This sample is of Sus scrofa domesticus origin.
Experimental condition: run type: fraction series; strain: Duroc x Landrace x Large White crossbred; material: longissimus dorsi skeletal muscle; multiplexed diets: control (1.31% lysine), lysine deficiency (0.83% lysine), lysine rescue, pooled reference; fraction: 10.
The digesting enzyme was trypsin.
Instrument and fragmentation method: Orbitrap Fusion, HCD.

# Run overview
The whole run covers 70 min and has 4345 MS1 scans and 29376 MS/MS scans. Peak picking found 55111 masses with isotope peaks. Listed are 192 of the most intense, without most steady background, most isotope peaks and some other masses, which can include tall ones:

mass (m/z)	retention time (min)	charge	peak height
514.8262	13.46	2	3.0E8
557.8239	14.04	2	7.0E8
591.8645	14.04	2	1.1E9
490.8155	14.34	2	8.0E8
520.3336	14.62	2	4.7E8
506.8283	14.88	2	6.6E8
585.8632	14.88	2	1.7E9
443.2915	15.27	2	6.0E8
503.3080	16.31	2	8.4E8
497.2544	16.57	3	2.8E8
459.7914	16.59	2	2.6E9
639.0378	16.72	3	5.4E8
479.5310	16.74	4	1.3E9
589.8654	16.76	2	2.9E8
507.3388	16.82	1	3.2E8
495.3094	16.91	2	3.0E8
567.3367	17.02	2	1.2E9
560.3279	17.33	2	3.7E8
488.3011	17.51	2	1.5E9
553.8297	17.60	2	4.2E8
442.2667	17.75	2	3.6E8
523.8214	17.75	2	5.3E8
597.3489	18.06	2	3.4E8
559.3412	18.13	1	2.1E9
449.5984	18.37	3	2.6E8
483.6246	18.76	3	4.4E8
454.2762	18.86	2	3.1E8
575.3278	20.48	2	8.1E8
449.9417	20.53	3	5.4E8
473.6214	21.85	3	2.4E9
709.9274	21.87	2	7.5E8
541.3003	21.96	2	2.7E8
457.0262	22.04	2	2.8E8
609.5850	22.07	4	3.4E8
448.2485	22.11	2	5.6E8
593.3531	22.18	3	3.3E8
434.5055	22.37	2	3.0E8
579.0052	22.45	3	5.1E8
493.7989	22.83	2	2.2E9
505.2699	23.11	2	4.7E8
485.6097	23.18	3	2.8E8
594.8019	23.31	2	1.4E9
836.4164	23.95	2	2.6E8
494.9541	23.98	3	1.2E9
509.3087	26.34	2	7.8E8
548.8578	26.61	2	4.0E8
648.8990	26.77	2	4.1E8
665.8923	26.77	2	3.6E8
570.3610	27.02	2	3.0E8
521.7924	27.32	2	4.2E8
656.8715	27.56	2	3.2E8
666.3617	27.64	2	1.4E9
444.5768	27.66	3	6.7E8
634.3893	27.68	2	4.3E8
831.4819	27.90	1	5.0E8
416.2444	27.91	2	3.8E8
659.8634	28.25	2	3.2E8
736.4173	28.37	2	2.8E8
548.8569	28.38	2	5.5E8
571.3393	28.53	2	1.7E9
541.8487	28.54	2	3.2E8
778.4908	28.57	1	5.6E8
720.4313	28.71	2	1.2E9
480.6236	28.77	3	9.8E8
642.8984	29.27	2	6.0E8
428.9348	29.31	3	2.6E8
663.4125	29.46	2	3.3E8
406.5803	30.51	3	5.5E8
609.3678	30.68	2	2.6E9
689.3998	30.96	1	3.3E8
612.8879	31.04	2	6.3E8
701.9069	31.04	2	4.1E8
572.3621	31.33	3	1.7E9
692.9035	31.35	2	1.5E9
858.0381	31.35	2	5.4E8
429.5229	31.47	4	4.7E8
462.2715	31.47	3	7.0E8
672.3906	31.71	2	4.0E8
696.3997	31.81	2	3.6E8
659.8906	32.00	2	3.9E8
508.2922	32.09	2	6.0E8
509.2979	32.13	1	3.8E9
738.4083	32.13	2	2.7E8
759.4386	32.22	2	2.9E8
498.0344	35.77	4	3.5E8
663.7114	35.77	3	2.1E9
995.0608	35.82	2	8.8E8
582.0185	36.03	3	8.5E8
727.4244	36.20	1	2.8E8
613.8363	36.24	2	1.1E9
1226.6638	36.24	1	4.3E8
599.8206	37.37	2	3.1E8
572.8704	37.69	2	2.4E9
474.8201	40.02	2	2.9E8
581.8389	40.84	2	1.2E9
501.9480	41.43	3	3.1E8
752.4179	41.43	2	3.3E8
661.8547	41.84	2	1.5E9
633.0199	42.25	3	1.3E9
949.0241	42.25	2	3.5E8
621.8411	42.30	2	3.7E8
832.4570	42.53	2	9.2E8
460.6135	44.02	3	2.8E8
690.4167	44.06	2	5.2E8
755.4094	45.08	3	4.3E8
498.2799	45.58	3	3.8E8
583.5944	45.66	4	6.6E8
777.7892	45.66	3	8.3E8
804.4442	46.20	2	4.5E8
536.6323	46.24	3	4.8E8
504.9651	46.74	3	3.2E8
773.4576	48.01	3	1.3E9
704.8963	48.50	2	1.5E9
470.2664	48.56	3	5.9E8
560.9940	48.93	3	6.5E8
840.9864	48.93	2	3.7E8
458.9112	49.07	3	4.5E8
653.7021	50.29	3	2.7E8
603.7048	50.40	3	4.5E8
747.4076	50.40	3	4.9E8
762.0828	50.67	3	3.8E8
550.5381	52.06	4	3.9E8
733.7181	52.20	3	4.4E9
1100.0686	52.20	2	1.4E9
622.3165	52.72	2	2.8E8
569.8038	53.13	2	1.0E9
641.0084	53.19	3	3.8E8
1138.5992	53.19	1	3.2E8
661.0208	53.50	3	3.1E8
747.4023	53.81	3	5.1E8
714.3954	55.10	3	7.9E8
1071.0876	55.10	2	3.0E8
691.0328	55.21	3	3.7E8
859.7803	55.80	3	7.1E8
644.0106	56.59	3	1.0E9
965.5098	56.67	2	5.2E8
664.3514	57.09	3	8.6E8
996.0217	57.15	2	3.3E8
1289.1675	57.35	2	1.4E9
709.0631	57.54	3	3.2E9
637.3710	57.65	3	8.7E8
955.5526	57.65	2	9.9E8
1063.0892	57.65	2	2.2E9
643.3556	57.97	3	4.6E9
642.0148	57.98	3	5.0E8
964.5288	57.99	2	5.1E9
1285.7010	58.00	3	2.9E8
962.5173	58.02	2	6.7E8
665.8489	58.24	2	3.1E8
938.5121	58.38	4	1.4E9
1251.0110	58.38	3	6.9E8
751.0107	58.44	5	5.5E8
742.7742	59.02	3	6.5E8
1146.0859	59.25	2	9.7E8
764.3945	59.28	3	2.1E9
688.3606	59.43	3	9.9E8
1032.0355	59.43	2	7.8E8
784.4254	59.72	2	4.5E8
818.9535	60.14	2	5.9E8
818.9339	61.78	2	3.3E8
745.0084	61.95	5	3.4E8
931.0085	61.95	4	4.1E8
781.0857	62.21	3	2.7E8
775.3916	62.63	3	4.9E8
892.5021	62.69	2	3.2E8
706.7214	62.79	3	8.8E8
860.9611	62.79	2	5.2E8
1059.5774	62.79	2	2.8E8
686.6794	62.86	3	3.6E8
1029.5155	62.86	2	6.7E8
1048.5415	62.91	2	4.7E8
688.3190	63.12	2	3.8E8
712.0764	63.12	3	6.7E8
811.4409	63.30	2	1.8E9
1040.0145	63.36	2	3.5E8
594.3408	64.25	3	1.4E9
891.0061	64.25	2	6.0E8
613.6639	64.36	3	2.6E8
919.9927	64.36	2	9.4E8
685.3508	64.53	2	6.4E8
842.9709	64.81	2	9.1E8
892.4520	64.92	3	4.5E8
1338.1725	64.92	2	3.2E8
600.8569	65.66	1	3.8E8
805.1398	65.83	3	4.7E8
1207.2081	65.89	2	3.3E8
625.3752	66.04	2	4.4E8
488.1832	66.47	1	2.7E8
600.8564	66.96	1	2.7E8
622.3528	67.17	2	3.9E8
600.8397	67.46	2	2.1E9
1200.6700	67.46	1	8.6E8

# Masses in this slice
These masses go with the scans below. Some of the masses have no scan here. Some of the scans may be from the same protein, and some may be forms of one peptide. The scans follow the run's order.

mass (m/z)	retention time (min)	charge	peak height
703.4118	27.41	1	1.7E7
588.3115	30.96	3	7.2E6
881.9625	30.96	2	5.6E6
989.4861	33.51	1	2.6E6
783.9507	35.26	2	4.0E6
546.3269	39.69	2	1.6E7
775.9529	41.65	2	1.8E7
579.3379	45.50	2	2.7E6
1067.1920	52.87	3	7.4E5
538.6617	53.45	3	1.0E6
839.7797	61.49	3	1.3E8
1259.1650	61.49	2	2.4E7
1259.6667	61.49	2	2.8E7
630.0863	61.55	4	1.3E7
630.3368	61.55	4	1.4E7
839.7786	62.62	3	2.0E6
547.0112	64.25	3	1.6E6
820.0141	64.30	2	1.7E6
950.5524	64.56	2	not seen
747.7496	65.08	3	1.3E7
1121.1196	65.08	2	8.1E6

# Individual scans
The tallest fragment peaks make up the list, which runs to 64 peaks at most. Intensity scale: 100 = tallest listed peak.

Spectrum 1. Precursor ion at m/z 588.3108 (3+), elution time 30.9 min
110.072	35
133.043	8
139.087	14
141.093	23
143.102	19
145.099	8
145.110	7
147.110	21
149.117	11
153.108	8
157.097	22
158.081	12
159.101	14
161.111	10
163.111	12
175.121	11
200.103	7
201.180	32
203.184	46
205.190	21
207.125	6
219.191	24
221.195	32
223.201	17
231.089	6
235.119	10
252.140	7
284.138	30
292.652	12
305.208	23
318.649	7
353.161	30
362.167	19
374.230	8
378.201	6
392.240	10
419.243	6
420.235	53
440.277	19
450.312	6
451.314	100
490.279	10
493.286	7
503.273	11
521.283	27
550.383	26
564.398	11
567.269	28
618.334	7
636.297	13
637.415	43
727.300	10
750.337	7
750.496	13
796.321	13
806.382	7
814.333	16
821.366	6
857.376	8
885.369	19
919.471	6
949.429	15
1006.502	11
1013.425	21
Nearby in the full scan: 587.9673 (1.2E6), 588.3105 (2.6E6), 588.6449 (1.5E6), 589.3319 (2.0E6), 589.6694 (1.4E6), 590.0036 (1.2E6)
Top hit: (itraq8)-DM(ox)C(cam)SAQLSVK(itraq8), secure, 99%
Protein: Titin (A0A480SN35)
Labelled peaks: 451.314 y1 | 420.235 b1 | 637.415 y3 | 567.269 b2 | 550.383 y2 | 305.208 cleaved tag | 1013.425 b6 | 885.369 b5 | 814.333 b4 | 949.429 b6-64 | 750.496 y4 | 796.321 b4-18 | 503.273 b2-64 | 727.300 b3 | 392.240 a1 | 133.043 immonium C(cam) | 857.376 a5 | 750.337 b4-64 | 821.366 b5-64

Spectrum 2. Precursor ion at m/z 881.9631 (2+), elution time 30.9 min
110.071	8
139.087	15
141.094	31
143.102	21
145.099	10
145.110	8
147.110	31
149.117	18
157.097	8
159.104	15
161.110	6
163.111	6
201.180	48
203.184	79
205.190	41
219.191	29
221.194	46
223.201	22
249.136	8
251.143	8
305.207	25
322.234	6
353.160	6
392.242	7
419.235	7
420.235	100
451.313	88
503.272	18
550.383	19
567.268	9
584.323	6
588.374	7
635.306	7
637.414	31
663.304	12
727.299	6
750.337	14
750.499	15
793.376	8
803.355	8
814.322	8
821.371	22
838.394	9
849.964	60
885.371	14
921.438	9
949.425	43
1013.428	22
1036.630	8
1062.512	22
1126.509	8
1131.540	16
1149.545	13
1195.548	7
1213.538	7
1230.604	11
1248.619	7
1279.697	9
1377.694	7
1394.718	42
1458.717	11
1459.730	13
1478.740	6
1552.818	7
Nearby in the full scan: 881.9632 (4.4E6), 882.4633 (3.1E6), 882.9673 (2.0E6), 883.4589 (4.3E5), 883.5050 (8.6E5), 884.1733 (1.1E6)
The same neutral mass as scan 1, at another charge and at about the same time. Recurring here: scan 1's b3, b4, b5, b6, y1, y2, y3 and y4.
Top hit: (itraq8)-DM(ox)C(cam)SAQLSVK(itraq8), secure, 99%
Protein: Titin (A0A480SN35)
Labelled peaks: 420.235 b1 | 451.313 y1 | 849.964 p-64^2+ | 949.425 b6-64 | 637.414 y3 | 1013.428 b6 | 1062.512 b7-64 | 821.371 b5-64 | 550.383 y2 | 503.272 b2-64 | 750.499 y4 | 750.337 b4-64 | 885.371 b5 | 1149.545 b8-64 | 663.304 b3-64 | 567.268 b2 | 1279.697 y9-64 | 814.322 b4 | 1036.630 y7 | 1126.509 b7 | 392.242 a1 | 1213.538 b8 | 727.299 b3

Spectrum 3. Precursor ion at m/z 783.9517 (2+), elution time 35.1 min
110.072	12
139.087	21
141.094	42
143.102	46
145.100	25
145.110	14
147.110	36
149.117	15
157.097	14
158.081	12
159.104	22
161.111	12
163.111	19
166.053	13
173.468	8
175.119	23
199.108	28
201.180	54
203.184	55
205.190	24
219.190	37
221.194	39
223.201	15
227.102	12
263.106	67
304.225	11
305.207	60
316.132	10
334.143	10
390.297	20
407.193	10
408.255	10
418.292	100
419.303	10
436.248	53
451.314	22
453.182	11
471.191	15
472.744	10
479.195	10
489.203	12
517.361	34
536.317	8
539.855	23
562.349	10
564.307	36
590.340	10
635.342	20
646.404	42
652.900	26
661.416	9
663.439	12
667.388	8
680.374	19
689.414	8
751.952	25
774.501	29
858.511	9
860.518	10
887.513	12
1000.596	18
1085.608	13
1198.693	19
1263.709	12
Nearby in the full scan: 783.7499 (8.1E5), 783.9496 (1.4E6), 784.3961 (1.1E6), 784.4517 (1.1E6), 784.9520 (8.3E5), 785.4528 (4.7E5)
Top hit: (itraq8)-IVEK(itraq8)PEPM(ox), probable, 90% / (itraq8)-IVEK(itraq8)PEP(ox)M, outside chance, 10%
The peaks do not settle the modification site.
Protein: Titin (A0A480SN35)
Labelled peaks under the best match: 418.292 b1 | 263.106 y2 | 646.404 b3 | 517.361 b2 | 199.108 y2-64 | 652.900 b6^2+ | 751.952 p-64^2+ | 539.855 b4^2+ | 390.297 a1 | 471.191 y4-18 | 166.053 y1 | 1085.608 y7-64 | 489.203 y4 | 661.416 VEK(itraq8) internal

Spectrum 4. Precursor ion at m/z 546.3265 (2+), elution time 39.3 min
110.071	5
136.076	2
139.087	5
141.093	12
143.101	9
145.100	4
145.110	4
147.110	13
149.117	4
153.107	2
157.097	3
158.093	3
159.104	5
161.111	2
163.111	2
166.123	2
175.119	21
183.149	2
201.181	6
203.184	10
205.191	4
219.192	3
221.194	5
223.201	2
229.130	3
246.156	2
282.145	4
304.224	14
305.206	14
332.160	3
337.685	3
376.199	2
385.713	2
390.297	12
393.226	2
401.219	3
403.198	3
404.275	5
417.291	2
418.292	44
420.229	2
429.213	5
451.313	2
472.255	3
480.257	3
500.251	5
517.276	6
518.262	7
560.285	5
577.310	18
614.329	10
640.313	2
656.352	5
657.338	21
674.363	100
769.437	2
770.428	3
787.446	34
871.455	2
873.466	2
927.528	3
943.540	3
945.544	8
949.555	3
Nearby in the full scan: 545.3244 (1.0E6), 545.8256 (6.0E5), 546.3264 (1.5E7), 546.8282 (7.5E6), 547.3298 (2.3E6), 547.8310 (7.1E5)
Top hit: (itraq8)-LPPSFAR, probable, 95%
Protein: Titin (A0A480SN35)
Labelled peaks: 674.363 y6 | 175.119 y1 | 657.338 y6-17 | 577.310 y5 | 656.352 y6-18 | 500.251 PPSFA internal | 429.213 PPSF internal | 560.285 y5-17 | 282.145 PPS internal | 480.257 y4 | 158.093 y1-17 | 403.198 PSFA internal | 229.130 y2-17 | 337.685 y6^2+ | 332.160 PSF internal | 376.199 y3-17 | 393.226 y3 | 246.156 y2

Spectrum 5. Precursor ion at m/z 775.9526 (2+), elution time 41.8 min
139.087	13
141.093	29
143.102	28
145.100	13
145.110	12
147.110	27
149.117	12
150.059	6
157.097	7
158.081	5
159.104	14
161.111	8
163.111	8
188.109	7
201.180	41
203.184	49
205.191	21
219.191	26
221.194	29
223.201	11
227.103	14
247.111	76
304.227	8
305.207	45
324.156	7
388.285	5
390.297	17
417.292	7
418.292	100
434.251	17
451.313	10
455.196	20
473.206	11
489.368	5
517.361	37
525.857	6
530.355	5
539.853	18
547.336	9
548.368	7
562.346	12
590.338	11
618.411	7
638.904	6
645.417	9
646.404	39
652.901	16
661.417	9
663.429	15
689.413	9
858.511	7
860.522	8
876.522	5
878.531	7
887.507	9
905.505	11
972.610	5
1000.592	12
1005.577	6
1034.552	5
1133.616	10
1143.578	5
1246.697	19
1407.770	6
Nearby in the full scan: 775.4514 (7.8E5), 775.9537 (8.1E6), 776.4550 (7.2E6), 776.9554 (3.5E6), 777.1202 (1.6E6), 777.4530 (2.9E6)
Against scan 3, this peptide measures about 16.00 Da lighter. Shared peaks include scan 3's b1, b2, b3, b4^2+ and b6^2+. Shifted by that mass: that scan's y1 to 150.059, y2 to 247.111, y4 to 473.206.
Top hit: (itraq8)-IVEK(itraq8)PEPM, secure, 98%
Protein: Titin (A0A480SN35)
Labelled peaks: 418.292 b1 | 247.111 y2 | 646.404 b3 | 517.361 b2 | 455.196 y4-18 | 539.853 b4^2+ | 390.297 a1 | 652.901 b6^2+ | 473.206 y4 | 905.505 y5 | 1133.616 y7 | 661.417 VEK(itraq8) internal | 887.507 y5-18 | 324.156 PEP internal | 618.411 a3 | 150.059 y1 | 489.368 a2 | 1034.552 y6

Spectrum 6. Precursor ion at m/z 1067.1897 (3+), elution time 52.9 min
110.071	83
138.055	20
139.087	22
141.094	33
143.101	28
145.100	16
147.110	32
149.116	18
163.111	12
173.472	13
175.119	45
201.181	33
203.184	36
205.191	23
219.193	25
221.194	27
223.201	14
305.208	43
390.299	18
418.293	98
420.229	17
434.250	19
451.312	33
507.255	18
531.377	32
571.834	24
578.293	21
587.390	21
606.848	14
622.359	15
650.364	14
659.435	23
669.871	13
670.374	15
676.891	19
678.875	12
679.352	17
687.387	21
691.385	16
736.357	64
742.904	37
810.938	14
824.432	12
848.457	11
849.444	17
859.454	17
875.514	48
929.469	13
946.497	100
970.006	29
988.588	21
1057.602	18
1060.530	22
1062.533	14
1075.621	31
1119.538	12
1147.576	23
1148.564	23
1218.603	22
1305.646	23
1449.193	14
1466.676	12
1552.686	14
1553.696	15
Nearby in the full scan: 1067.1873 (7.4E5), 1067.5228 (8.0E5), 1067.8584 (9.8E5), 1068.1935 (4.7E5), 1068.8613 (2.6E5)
Top hit: (itraq8)-ILQTDLSHSGQYSC(cam)SASNPLGTASSSAR, secure, 99%
Protein: Titin (A0A480SN35)
Labelled peaks: 946.497 y10 | 418.293 b1 | 110.071 immonium H | 736.357 y8 | 875.514 b5 | 175.119 y1 | 742.904 b11^2+ | 531.377 b2 | 1075.621 b7 | 1147.576 y12 | 1305.646 y14 | 659.435 b3 | 1218.603 y13 | 1060.530 y11 | 988.588 b6 | 578.293 y6 | 1057.602 b7-18 | 390.299 a1 | 507.255 y5 | 849.444 y9 | 859.454 b13-17^2+ | 1553.696 y16 M+1 | 670.374 b10-17^2+ | 650.364 b9^2+ | 606.848 b8^2+ | 1552.686 y16 | 669.871 b10-18^2+ | 929.469 y10-17 | 824.432 b12^2+ | 678.875 b10^2+

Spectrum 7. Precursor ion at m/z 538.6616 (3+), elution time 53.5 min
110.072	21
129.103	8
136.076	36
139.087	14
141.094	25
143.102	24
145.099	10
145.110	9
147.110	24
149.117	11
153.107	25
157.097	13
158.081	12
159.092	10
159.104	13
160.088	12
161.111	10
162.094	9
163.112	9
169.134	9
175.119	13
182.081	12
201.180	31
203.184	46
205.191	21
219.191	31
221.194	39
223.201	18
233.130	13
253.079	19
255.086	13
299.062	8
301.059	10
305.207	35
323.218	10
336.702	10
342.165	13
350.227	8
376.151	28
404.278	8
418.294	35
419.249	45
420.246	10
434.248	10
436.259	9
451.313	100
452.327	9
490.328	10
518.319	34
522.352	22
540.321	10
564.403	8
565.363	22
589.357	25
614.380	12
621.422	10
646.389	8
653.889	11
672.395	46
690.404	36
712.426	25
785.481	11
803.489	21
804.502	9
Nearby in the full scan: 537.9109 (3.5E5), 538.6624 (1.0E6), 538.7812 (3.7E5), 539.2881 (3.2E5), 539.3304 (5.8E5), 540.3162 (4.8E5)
Top hit: (itraq8)-NVATLVFNK(itraq8), secure, 99%
Protein: Titin (A0A480SN35)
Labelled peaks: 451.313 y1 | 672.395 b4-18 | 419.249 b1 | 690.404 b4 | 518.319 b2 | 589.357 b3 | 712.426 y3 | 565.363 y2 | 803.489 b5 | 785.481 b5-18 | 490.328 a2 | 540.321 y7-17^2+

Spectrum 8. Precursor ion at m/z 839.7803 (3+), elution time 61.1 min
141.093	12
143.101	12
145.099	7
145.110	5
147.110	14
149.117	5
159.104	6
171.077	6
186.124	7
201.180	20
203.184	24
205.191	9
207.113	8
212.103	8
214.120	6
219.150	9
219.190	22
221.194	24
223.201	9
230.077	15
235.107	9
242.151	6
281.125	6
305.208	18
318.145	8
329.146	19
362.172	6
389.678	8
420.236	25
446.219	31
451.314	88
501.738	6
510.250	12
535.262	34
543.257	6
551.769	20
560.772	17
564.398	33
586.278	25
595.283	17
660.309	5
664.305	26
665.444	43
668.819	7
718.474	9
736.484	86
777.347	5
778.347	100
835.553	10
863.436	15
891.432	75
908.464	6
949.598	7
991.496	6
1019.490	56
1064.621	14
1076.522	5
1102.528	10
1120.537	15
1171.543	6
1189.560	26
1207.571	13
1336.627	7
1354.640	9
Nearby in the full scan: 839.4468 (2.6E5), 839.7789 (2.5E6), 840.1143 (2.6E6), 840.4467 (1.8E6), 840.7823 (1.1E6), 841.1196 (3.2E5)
Top hit: (itraq8)-DDENLQTSFVDNVATLK(itraq8), secure, 99%
Protein: Titin (A0A480SN35)
Labelled peaks: 778.347 b4 | 451.314 y1 | 736.484 y4 | 891.432 b5 | 1019.490 b6 | 665.444 y3 | 535.262 b2 | 564.398 y2 | 1189.560 b8-18 | 664.305 b3 | 420.236 b1 | 329.146 VDN internal | 863.436 a5 | 230.077 DN internal | 1120.537 b7 | 1064.621 y7 | 1207.571 b8 | 835.553 y5 | 1102.528 b7-18 | 718.474 y4-18 | 1354.640 b9 | 235.107 SF internal | 207.113 SF-28 internal | 1336.627 b9-18 | 949.598 y6 | 186.124 NV-28 internal | 362.172 FVD internal | 242.151 LQ internal | 214.120 NV internal | 991.496 a6

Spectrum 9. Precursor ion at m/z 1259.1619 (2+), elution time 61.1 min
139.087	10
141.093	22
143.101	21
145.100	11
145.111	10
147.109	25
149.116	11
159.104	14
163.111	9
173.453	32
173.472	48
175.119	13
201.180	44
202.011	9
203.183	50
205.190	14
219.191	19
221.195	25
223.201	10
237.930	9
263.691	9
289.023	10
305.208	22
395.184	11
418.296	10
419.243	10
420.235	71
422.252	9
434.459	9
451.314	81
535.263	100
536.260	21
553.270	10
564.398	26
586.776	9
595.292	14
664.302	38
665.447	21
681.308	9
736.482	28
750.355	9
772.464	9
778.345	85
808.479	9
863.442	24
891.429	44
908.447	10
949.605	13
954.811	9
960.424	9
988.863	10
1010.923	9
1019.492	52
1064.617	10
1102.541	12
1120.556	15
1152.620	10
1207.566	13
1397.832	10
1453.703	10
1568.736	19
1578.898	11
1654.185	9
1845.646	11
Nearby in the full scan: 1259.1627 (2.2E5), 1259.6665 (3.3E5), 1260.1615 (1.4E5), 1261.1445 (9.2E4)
Same neutral mass as scan 8, at another charge and at about the same time. The peaks in common include scan 8's b6, b8, y1, y2, y3, y4, y6 and y7.
Top hit: (itraq8)-DDENLQTSFVDNVATLK(itraq8), secure, 99%
Protein: Titin (A0A480SN35)
Labelled peaks: 535.263 b2 | 778.345 b4 | 451.314 y1 | 420.235 b1 | 1019.492 b6 | 891.429 b5 | 664.302 b3 | 736.482 y4 | 564.398 y2 | 305.208 cleaved tag | 665.447 y3 | 1568.736 b11 | 949.605 y6 | 1207.566 b8 | 1102.541 b7-18 | 1453.703 b10 | 1064.617 y7 | 750.355 a4

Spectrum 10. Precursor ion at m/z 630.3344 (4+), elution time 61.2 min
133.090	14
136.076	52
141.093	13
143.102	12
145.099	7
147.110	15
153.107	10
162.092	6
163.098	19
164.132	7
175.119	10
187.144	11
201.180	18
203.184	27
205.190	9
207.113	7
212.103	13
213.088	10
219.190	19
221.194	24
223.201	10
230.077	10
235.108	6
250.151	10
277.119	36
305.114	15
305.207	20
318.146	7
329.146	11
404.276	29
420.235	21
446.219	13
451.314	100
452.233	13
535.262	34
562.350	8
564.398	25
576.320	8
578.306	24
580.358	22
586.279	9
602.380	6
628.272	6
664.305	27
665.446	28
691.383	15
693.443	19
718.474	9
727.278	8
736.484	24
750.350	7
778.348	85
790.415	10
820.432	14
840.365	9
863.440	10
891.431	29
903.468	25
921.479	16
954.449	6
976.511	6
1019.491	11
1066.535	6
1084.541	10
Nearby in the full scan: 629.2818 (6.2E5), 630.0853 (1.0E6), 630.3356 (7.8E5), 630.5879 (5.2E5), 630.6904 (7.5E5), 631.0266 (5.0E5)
Top hit: (itraq8)-DDENLQTSFVDNVATLK(itraq8) at M+1, probable, 85% / (itraq8)-DDENLQTSFVDN(deam)VATLK(itraq8), outside chance, 10%
Deamidation and a 13C precursor both add about 1 Da.
Protein: Titin (A0A480SN35)
Labelled peaks under the best match: 451.314 y1 | 778.348 b4 | 535.262 b2 | 891.431 b5 | 665.446 y3 | 664.305 b3 | 564.398 y2 | 736.484 y4 | 420.235 b1 | 1019.491 b6 | 329.146 VDN internal | 863.440 a5 | 718.474 y4-18 | 750.350 a4

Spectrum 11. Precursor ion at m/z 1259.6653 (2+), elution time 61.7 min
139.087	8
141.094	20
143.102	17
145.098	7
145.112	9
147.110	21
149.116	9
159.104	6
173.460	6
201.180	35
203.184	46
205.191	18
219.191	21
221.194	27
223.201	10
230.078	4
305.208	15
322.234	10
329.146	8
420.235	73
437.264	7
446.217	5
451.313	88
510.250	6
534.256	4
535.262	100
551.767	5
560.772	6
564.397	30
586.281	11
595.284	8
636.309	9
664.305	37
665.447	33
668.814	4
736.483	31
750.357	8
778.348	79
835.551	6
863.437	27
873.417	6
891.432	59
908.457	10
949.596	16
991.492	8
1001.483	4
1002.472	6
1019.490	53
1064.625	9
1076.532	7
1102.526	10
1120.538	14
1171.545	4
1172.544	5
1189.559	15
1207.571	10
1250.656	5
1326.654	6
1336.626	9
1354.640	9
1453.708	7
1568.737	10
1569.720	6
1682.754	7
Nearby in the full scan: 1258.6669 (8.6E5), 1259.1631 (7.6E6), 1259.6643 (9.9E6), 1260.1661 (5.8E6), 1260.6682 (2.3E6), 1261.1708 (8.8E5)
Top hit: (itraq8)-DDENLQTSFVDNVATLK(itraq8) at M+1, secure, 99%
Protein: Titin (A0A480SN35)
Labelled peaks: 535.262 b2 | 451.313 y1 | 778.348 b4 | 420.235 b1 | 891.432 b5 | 1019.490 b6 | 664.305 b3 | 665.447 y3 | 736.483 y4 | 564.397 y2 | 863.437 a5 | 949.596 y6 | 1189.559 b8-18 | 1120.538 b7 | 1102.526 b7-18 | 1207.571 b8 | 1568.737 b11 | 636.309 a3 | 1354.640 b9 | 1336.626 b9-18 | 1064.625 y7 | 329.146 VDN internal | 750.357 a4 | 991.492 a6 | 1453.708 b10 | 1682.754 b12 | 835.551 y5 | 873.417 b5-18 | 1002.472 b6-17 | 1250.656 p-17^2+ | 230.078 DN internal | 1001.483 b6-18

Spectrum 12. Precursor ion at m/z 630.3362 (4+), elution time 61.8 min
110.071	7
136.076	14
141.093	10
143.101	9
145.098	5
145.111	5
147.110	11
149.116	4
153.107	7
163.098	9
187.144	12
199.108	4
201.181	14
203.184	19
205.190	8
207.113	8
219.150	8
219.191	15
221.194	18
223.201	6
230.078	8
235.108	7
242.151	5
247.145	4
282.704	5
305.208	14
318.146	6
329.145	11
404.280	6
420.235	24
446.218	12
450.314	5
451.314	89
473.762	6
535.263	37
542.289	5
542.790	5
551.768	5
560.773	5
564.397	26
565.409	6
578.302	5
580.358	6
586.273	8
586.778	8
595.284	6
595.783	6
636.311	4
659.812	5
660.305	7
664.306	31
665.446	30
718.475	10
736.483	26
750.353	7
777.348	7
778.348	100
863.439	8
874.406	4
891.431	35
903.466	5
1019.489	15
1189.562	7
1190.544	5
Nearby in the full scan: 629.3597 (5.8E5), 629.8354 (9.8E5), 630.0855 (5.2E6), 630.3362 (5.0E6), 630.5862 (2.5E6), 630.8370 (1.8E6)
Top hit: (itraq8)-DDENLQTSFVDNVATLK(itraq8) at M+1, probable, 95%
Protein: Titin (A0A480SN35)
Labelled peaks: 778.348 b4 | 451.314 y1 | 535.263 b2 | 891.431 b5 | 664.306 b3 | 665.446 y3 | 736.483 y4 | 564.397 y2 | 420.235 b1 | 1019.489 b6 | 329.145 VDN internal | 718.475 y4-18 | 230.078 DN internal | 863.439 a5 | 207.113 SF-28 internal | 219.150 FV-28 internal | 750.353 a4 | 1189.562 b8-18 | 235.108 SF internal | 1190.544 b8-17 | 282.704 y2^2+ | 874.406 b5-17 | 247.145 FV internal | 636.311 a3

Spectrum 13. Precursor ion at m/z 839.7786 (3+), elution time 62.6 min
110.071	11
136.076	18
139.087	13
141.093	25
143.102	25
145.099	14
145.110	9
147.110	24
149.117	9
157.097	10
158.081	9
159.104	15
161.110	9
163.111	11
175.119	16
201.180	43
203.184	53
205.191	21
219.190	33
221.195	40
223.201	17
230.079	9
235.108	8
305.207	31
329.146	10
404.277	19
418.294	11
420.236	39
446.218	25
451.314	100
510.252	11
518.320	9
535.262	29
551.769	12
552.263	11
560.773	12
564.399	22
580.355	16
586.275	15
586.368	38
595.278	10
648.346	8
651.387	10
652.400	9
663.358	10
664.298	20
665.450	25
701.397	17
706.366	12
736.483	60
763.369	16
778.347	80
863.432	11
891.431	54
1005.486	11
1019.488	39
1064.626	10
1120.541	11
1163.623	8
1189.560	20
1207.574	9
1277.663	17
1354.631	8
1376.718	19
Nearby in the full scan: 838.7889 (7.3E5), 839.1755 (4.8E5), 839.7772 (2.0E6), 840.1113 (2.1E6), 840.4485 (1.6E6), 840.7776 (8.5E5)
Same neutral mass as scan 9, in a different charge state. The peaks in common include scan 9's b5, b6, b8, y1, y2, y3, y4 and y7.
Top hit: (itraq8)-DDENLQTSFVDNVATLK(itraq8), secure, 99%
Protein: Titin (A0A480SN35)
Labelled peaks: 451.314 y1 | 778.347 b4 | 736.483 y4 | 891.431 b5 | 1019.488 b6 | 420.236 b1 | 535.262 b2 | 665.450 y3 | 564.399 y2 | 664.298 b3 | 1189.560 b8-18 | 863.432 a5 | 1120.541 b7 | 329.146 VDN internal | 1064.626 y7 | 1207.574 b8 | 1354.631 b9

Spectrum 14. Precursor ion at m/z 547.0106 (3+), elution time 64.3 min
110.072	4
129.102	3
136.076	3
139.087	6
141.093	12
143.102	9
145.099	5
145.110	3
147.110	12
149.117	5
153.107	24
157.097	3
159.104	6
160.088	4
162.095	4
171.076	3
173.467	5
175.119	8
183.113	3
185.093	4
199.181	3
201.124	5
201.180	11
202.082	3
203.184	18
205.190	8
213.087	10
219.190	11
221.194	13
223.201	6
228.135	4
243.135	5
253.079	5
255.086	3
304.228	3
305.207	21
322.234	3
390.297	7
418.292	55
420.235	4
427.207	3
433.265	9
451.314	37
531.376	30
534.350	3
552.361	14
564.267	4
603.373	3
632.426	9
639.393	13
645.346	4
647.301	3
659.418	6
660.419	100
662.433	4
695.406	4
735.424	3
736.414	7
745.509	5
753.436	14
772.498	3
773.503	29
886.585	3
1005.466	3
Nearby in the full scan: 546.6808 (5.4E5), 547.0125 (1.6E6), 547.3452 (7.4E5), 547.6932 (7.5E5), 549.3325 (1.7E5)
Top hit: (itraq8)-ILEILNSTK(itraq8), secure, 99%
Protein: Titin (A0A480SN35)
Labelled peaks: 660.419 b3 | 418.292 b1 | 451.314 y1 | 531.376 b2 | 773.503 b4 | 305.207 cleaved tag | 552.361 y2 | 753.436 y4 | 639.393 y3 | 632.426 a3 | 390.297 a1 | 736.414 y4-17 | 745.509 a4 | 886.585 b5 | 735.424 y4-18 | 202.082 NS internal | 534.350 y2-18

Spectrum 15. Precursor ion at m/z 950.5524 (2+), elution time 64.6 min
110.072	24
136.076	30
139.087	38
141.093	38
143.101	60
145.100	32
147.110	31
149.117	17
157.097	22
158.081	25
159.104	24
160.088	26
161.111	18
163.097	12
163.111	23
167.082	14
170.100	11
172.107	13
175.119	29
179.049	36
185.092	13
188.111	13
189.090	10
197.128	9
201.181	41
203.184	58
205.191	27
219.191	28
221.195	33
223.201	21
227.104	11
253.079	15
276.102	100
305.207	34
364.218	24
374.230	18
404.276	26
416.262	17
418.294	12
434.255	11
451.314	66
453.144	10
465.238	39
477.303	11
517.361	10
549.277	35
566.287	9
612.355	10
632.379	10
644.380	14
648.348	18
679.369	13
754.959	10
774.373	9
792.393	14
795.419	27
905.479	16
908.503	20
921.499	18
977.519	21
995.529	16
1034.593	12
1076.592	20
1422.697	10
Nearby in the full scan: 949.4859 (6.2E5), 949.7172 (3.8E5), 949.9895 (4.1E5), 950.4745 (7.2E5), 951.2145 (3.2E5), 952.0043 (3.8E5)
Against scan 14, this peptide measures about 261.08 Da heavier. The peaks in common include that scan's y1. Moved by the same mass: that scan's b1 to 679.369 (b3 here), b3 to 921.499 (b5 here).
Top hit: (itraq8)-TC(cam)ILEILNSTK(itraq8), probable, 90%
Protein: Titin (A0A480SN35)
Labelled peaks: 451.314 y1 | 921.499 b5 | 679.369 b3 | 566.287 b2

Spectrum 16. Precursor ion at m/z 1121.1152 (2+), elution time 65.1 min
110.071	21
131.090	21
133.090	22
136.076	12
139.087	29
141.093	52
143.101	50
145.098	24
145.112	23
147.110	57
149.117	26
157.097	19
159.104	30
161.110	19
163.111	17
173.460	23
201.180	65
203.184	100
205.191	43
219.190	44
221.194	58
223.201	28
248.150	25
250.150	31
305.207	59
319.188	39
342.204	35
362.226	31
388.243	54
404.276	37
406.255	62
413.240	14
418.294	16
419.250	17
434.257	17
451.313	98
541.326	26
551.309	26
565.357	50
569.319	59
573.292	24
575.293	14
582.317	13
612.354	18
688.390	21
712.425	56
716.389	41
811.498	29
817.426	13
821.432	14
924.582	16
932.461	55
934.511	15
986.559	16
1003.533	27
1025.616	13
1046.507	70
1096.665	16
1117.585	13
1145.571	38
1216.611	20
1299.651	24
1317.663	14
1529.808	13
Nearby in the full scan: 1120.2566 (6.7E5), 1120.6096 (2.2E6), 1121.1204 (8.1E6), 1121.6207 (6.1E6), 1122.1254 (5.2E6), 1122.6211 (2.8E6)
Against scan 7, the neutral mass is about 627.25 Da heavier. The peaks in common include that scan's y1, y2 and y3. Shifted by that mass: that scan's b1 to 1046.507 (b6 here), b2 to 1145.571 (b7 here), b3 to 1216.611 (b8 here), b4 to 1317.663 (b9 here).
Top hit: (itraq8)-TYFTN(deam)NVATLVFNK(itraq8), probable, 95%
Protein: Titin (A0A480SN35)
Labelled peaks: 451.313 y1 | 1046.507 b6 | 406.255 b1 | 569.319 b2 | 712.425 y3 | 932.461 b5 | 565.357 y2 | 716.389 b3 | 1145.571 b7 | 811.498 y4 | 541.326 a2 | 551.309 b2-18 | 1299.651 b9-18 | 688.390 a3 | 1216.611 b8 | 1096.665 y7 | 924.582 y5 | 1317.663 b9 | 817.426 b4 | 1025.616 y6 | 1529.808 b11 | 136.076 immonium Y

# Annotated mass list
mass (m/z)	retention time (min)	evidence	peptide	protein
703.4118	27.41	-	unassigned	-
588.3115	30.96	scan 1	(itraq8)-DM(ox)C(cam)SAQLSVK(itraq8)	Titin (A0A480SN35)
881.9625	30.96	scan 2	(itraq8)-DM(ox)C(cam)SAQLSVK(itraq8)	Titin (A0A480SN35)
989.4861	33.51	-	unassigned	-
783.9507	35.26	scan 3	(itraq8)-IVEK(itraq8)PEPM(ox) (site uncertain)	Titin (A0A480SN35)
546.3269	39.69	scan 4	(itraq8)-LPPSFAR	Titin (A0A480SN35)
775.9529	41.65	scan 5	(itraq8)-IVEK(itraq8)PEPM	Titin (A0A480SN35)
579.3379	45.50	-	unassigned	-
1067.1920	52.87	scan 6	(itraq8)-ILQTDLSHSGQYSC(cam)SASNPLGTASSSAR	Titin (A0A480SN35)
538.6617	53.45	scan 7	(itraq8)-NVATLVFNK(itraq8)	Titin (A0A480SN35)
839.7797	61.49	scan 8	(itraq8)-DDENLQTSFVDNVATLK(itraq8)	Titin (A0A480SN35)
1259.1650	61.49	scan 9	(itraq8)-DDENLQTSFVDNVATLK(itraq8)	Titin (A0A480SN35)
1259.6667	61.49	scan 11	(itraq8)-DDENLQTSFVDNVATLK(itraq8) at M+1	Titin (A0A480SN35)
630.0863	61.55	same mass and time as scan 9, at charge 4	(itraq8)-DDENLQTSFVDNVATLK(itraq8)	Titin (A0A480SN35)
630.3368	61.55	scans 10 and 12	(itraq8)-DDENLQTSFVDNVATLK(itraq8) at M+1	Titin (A0A480SN35)
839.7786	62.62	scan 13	(itraq8)-DDENLQTSFVDNVATLK(itraq8)	Titin (A0A480SN35)
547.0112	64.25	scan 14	(itraq8)-ILEILNSTK(itraq8)	Titin (A0A480SN35)
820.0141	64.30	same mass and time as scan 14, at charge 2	(itraq8)-ILEILNSTK(itraq8)	Titin (A0A480SN35)
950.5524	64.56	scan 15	(itraq8)-TC(cam)ILEILNSTK(itraq8)	Titin (A0A480SN35)
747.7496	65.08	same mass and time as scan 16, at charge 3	(itraq8)-TYFTN(deam)NVATLVFNK(itraq8)	Titin (A0A480SN35)
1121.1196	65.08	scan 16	(itraq8)-TYFTN(deam)NVATLVFNK(itraq8)	Titin (A0A480SN35)

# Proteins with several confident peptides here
- Scans 1, 2, 3, 4, 5, 6, 7, 8, 9, 10, 11, 12, 13, 14, 15 and 16: 9 peptides of Titin (A0A480SN35). These scans cover residues 1507-1517, 1594-1607, 1640-1646, 1684-1728, 1819-1828 and 2114-2121 of its 28113 residues.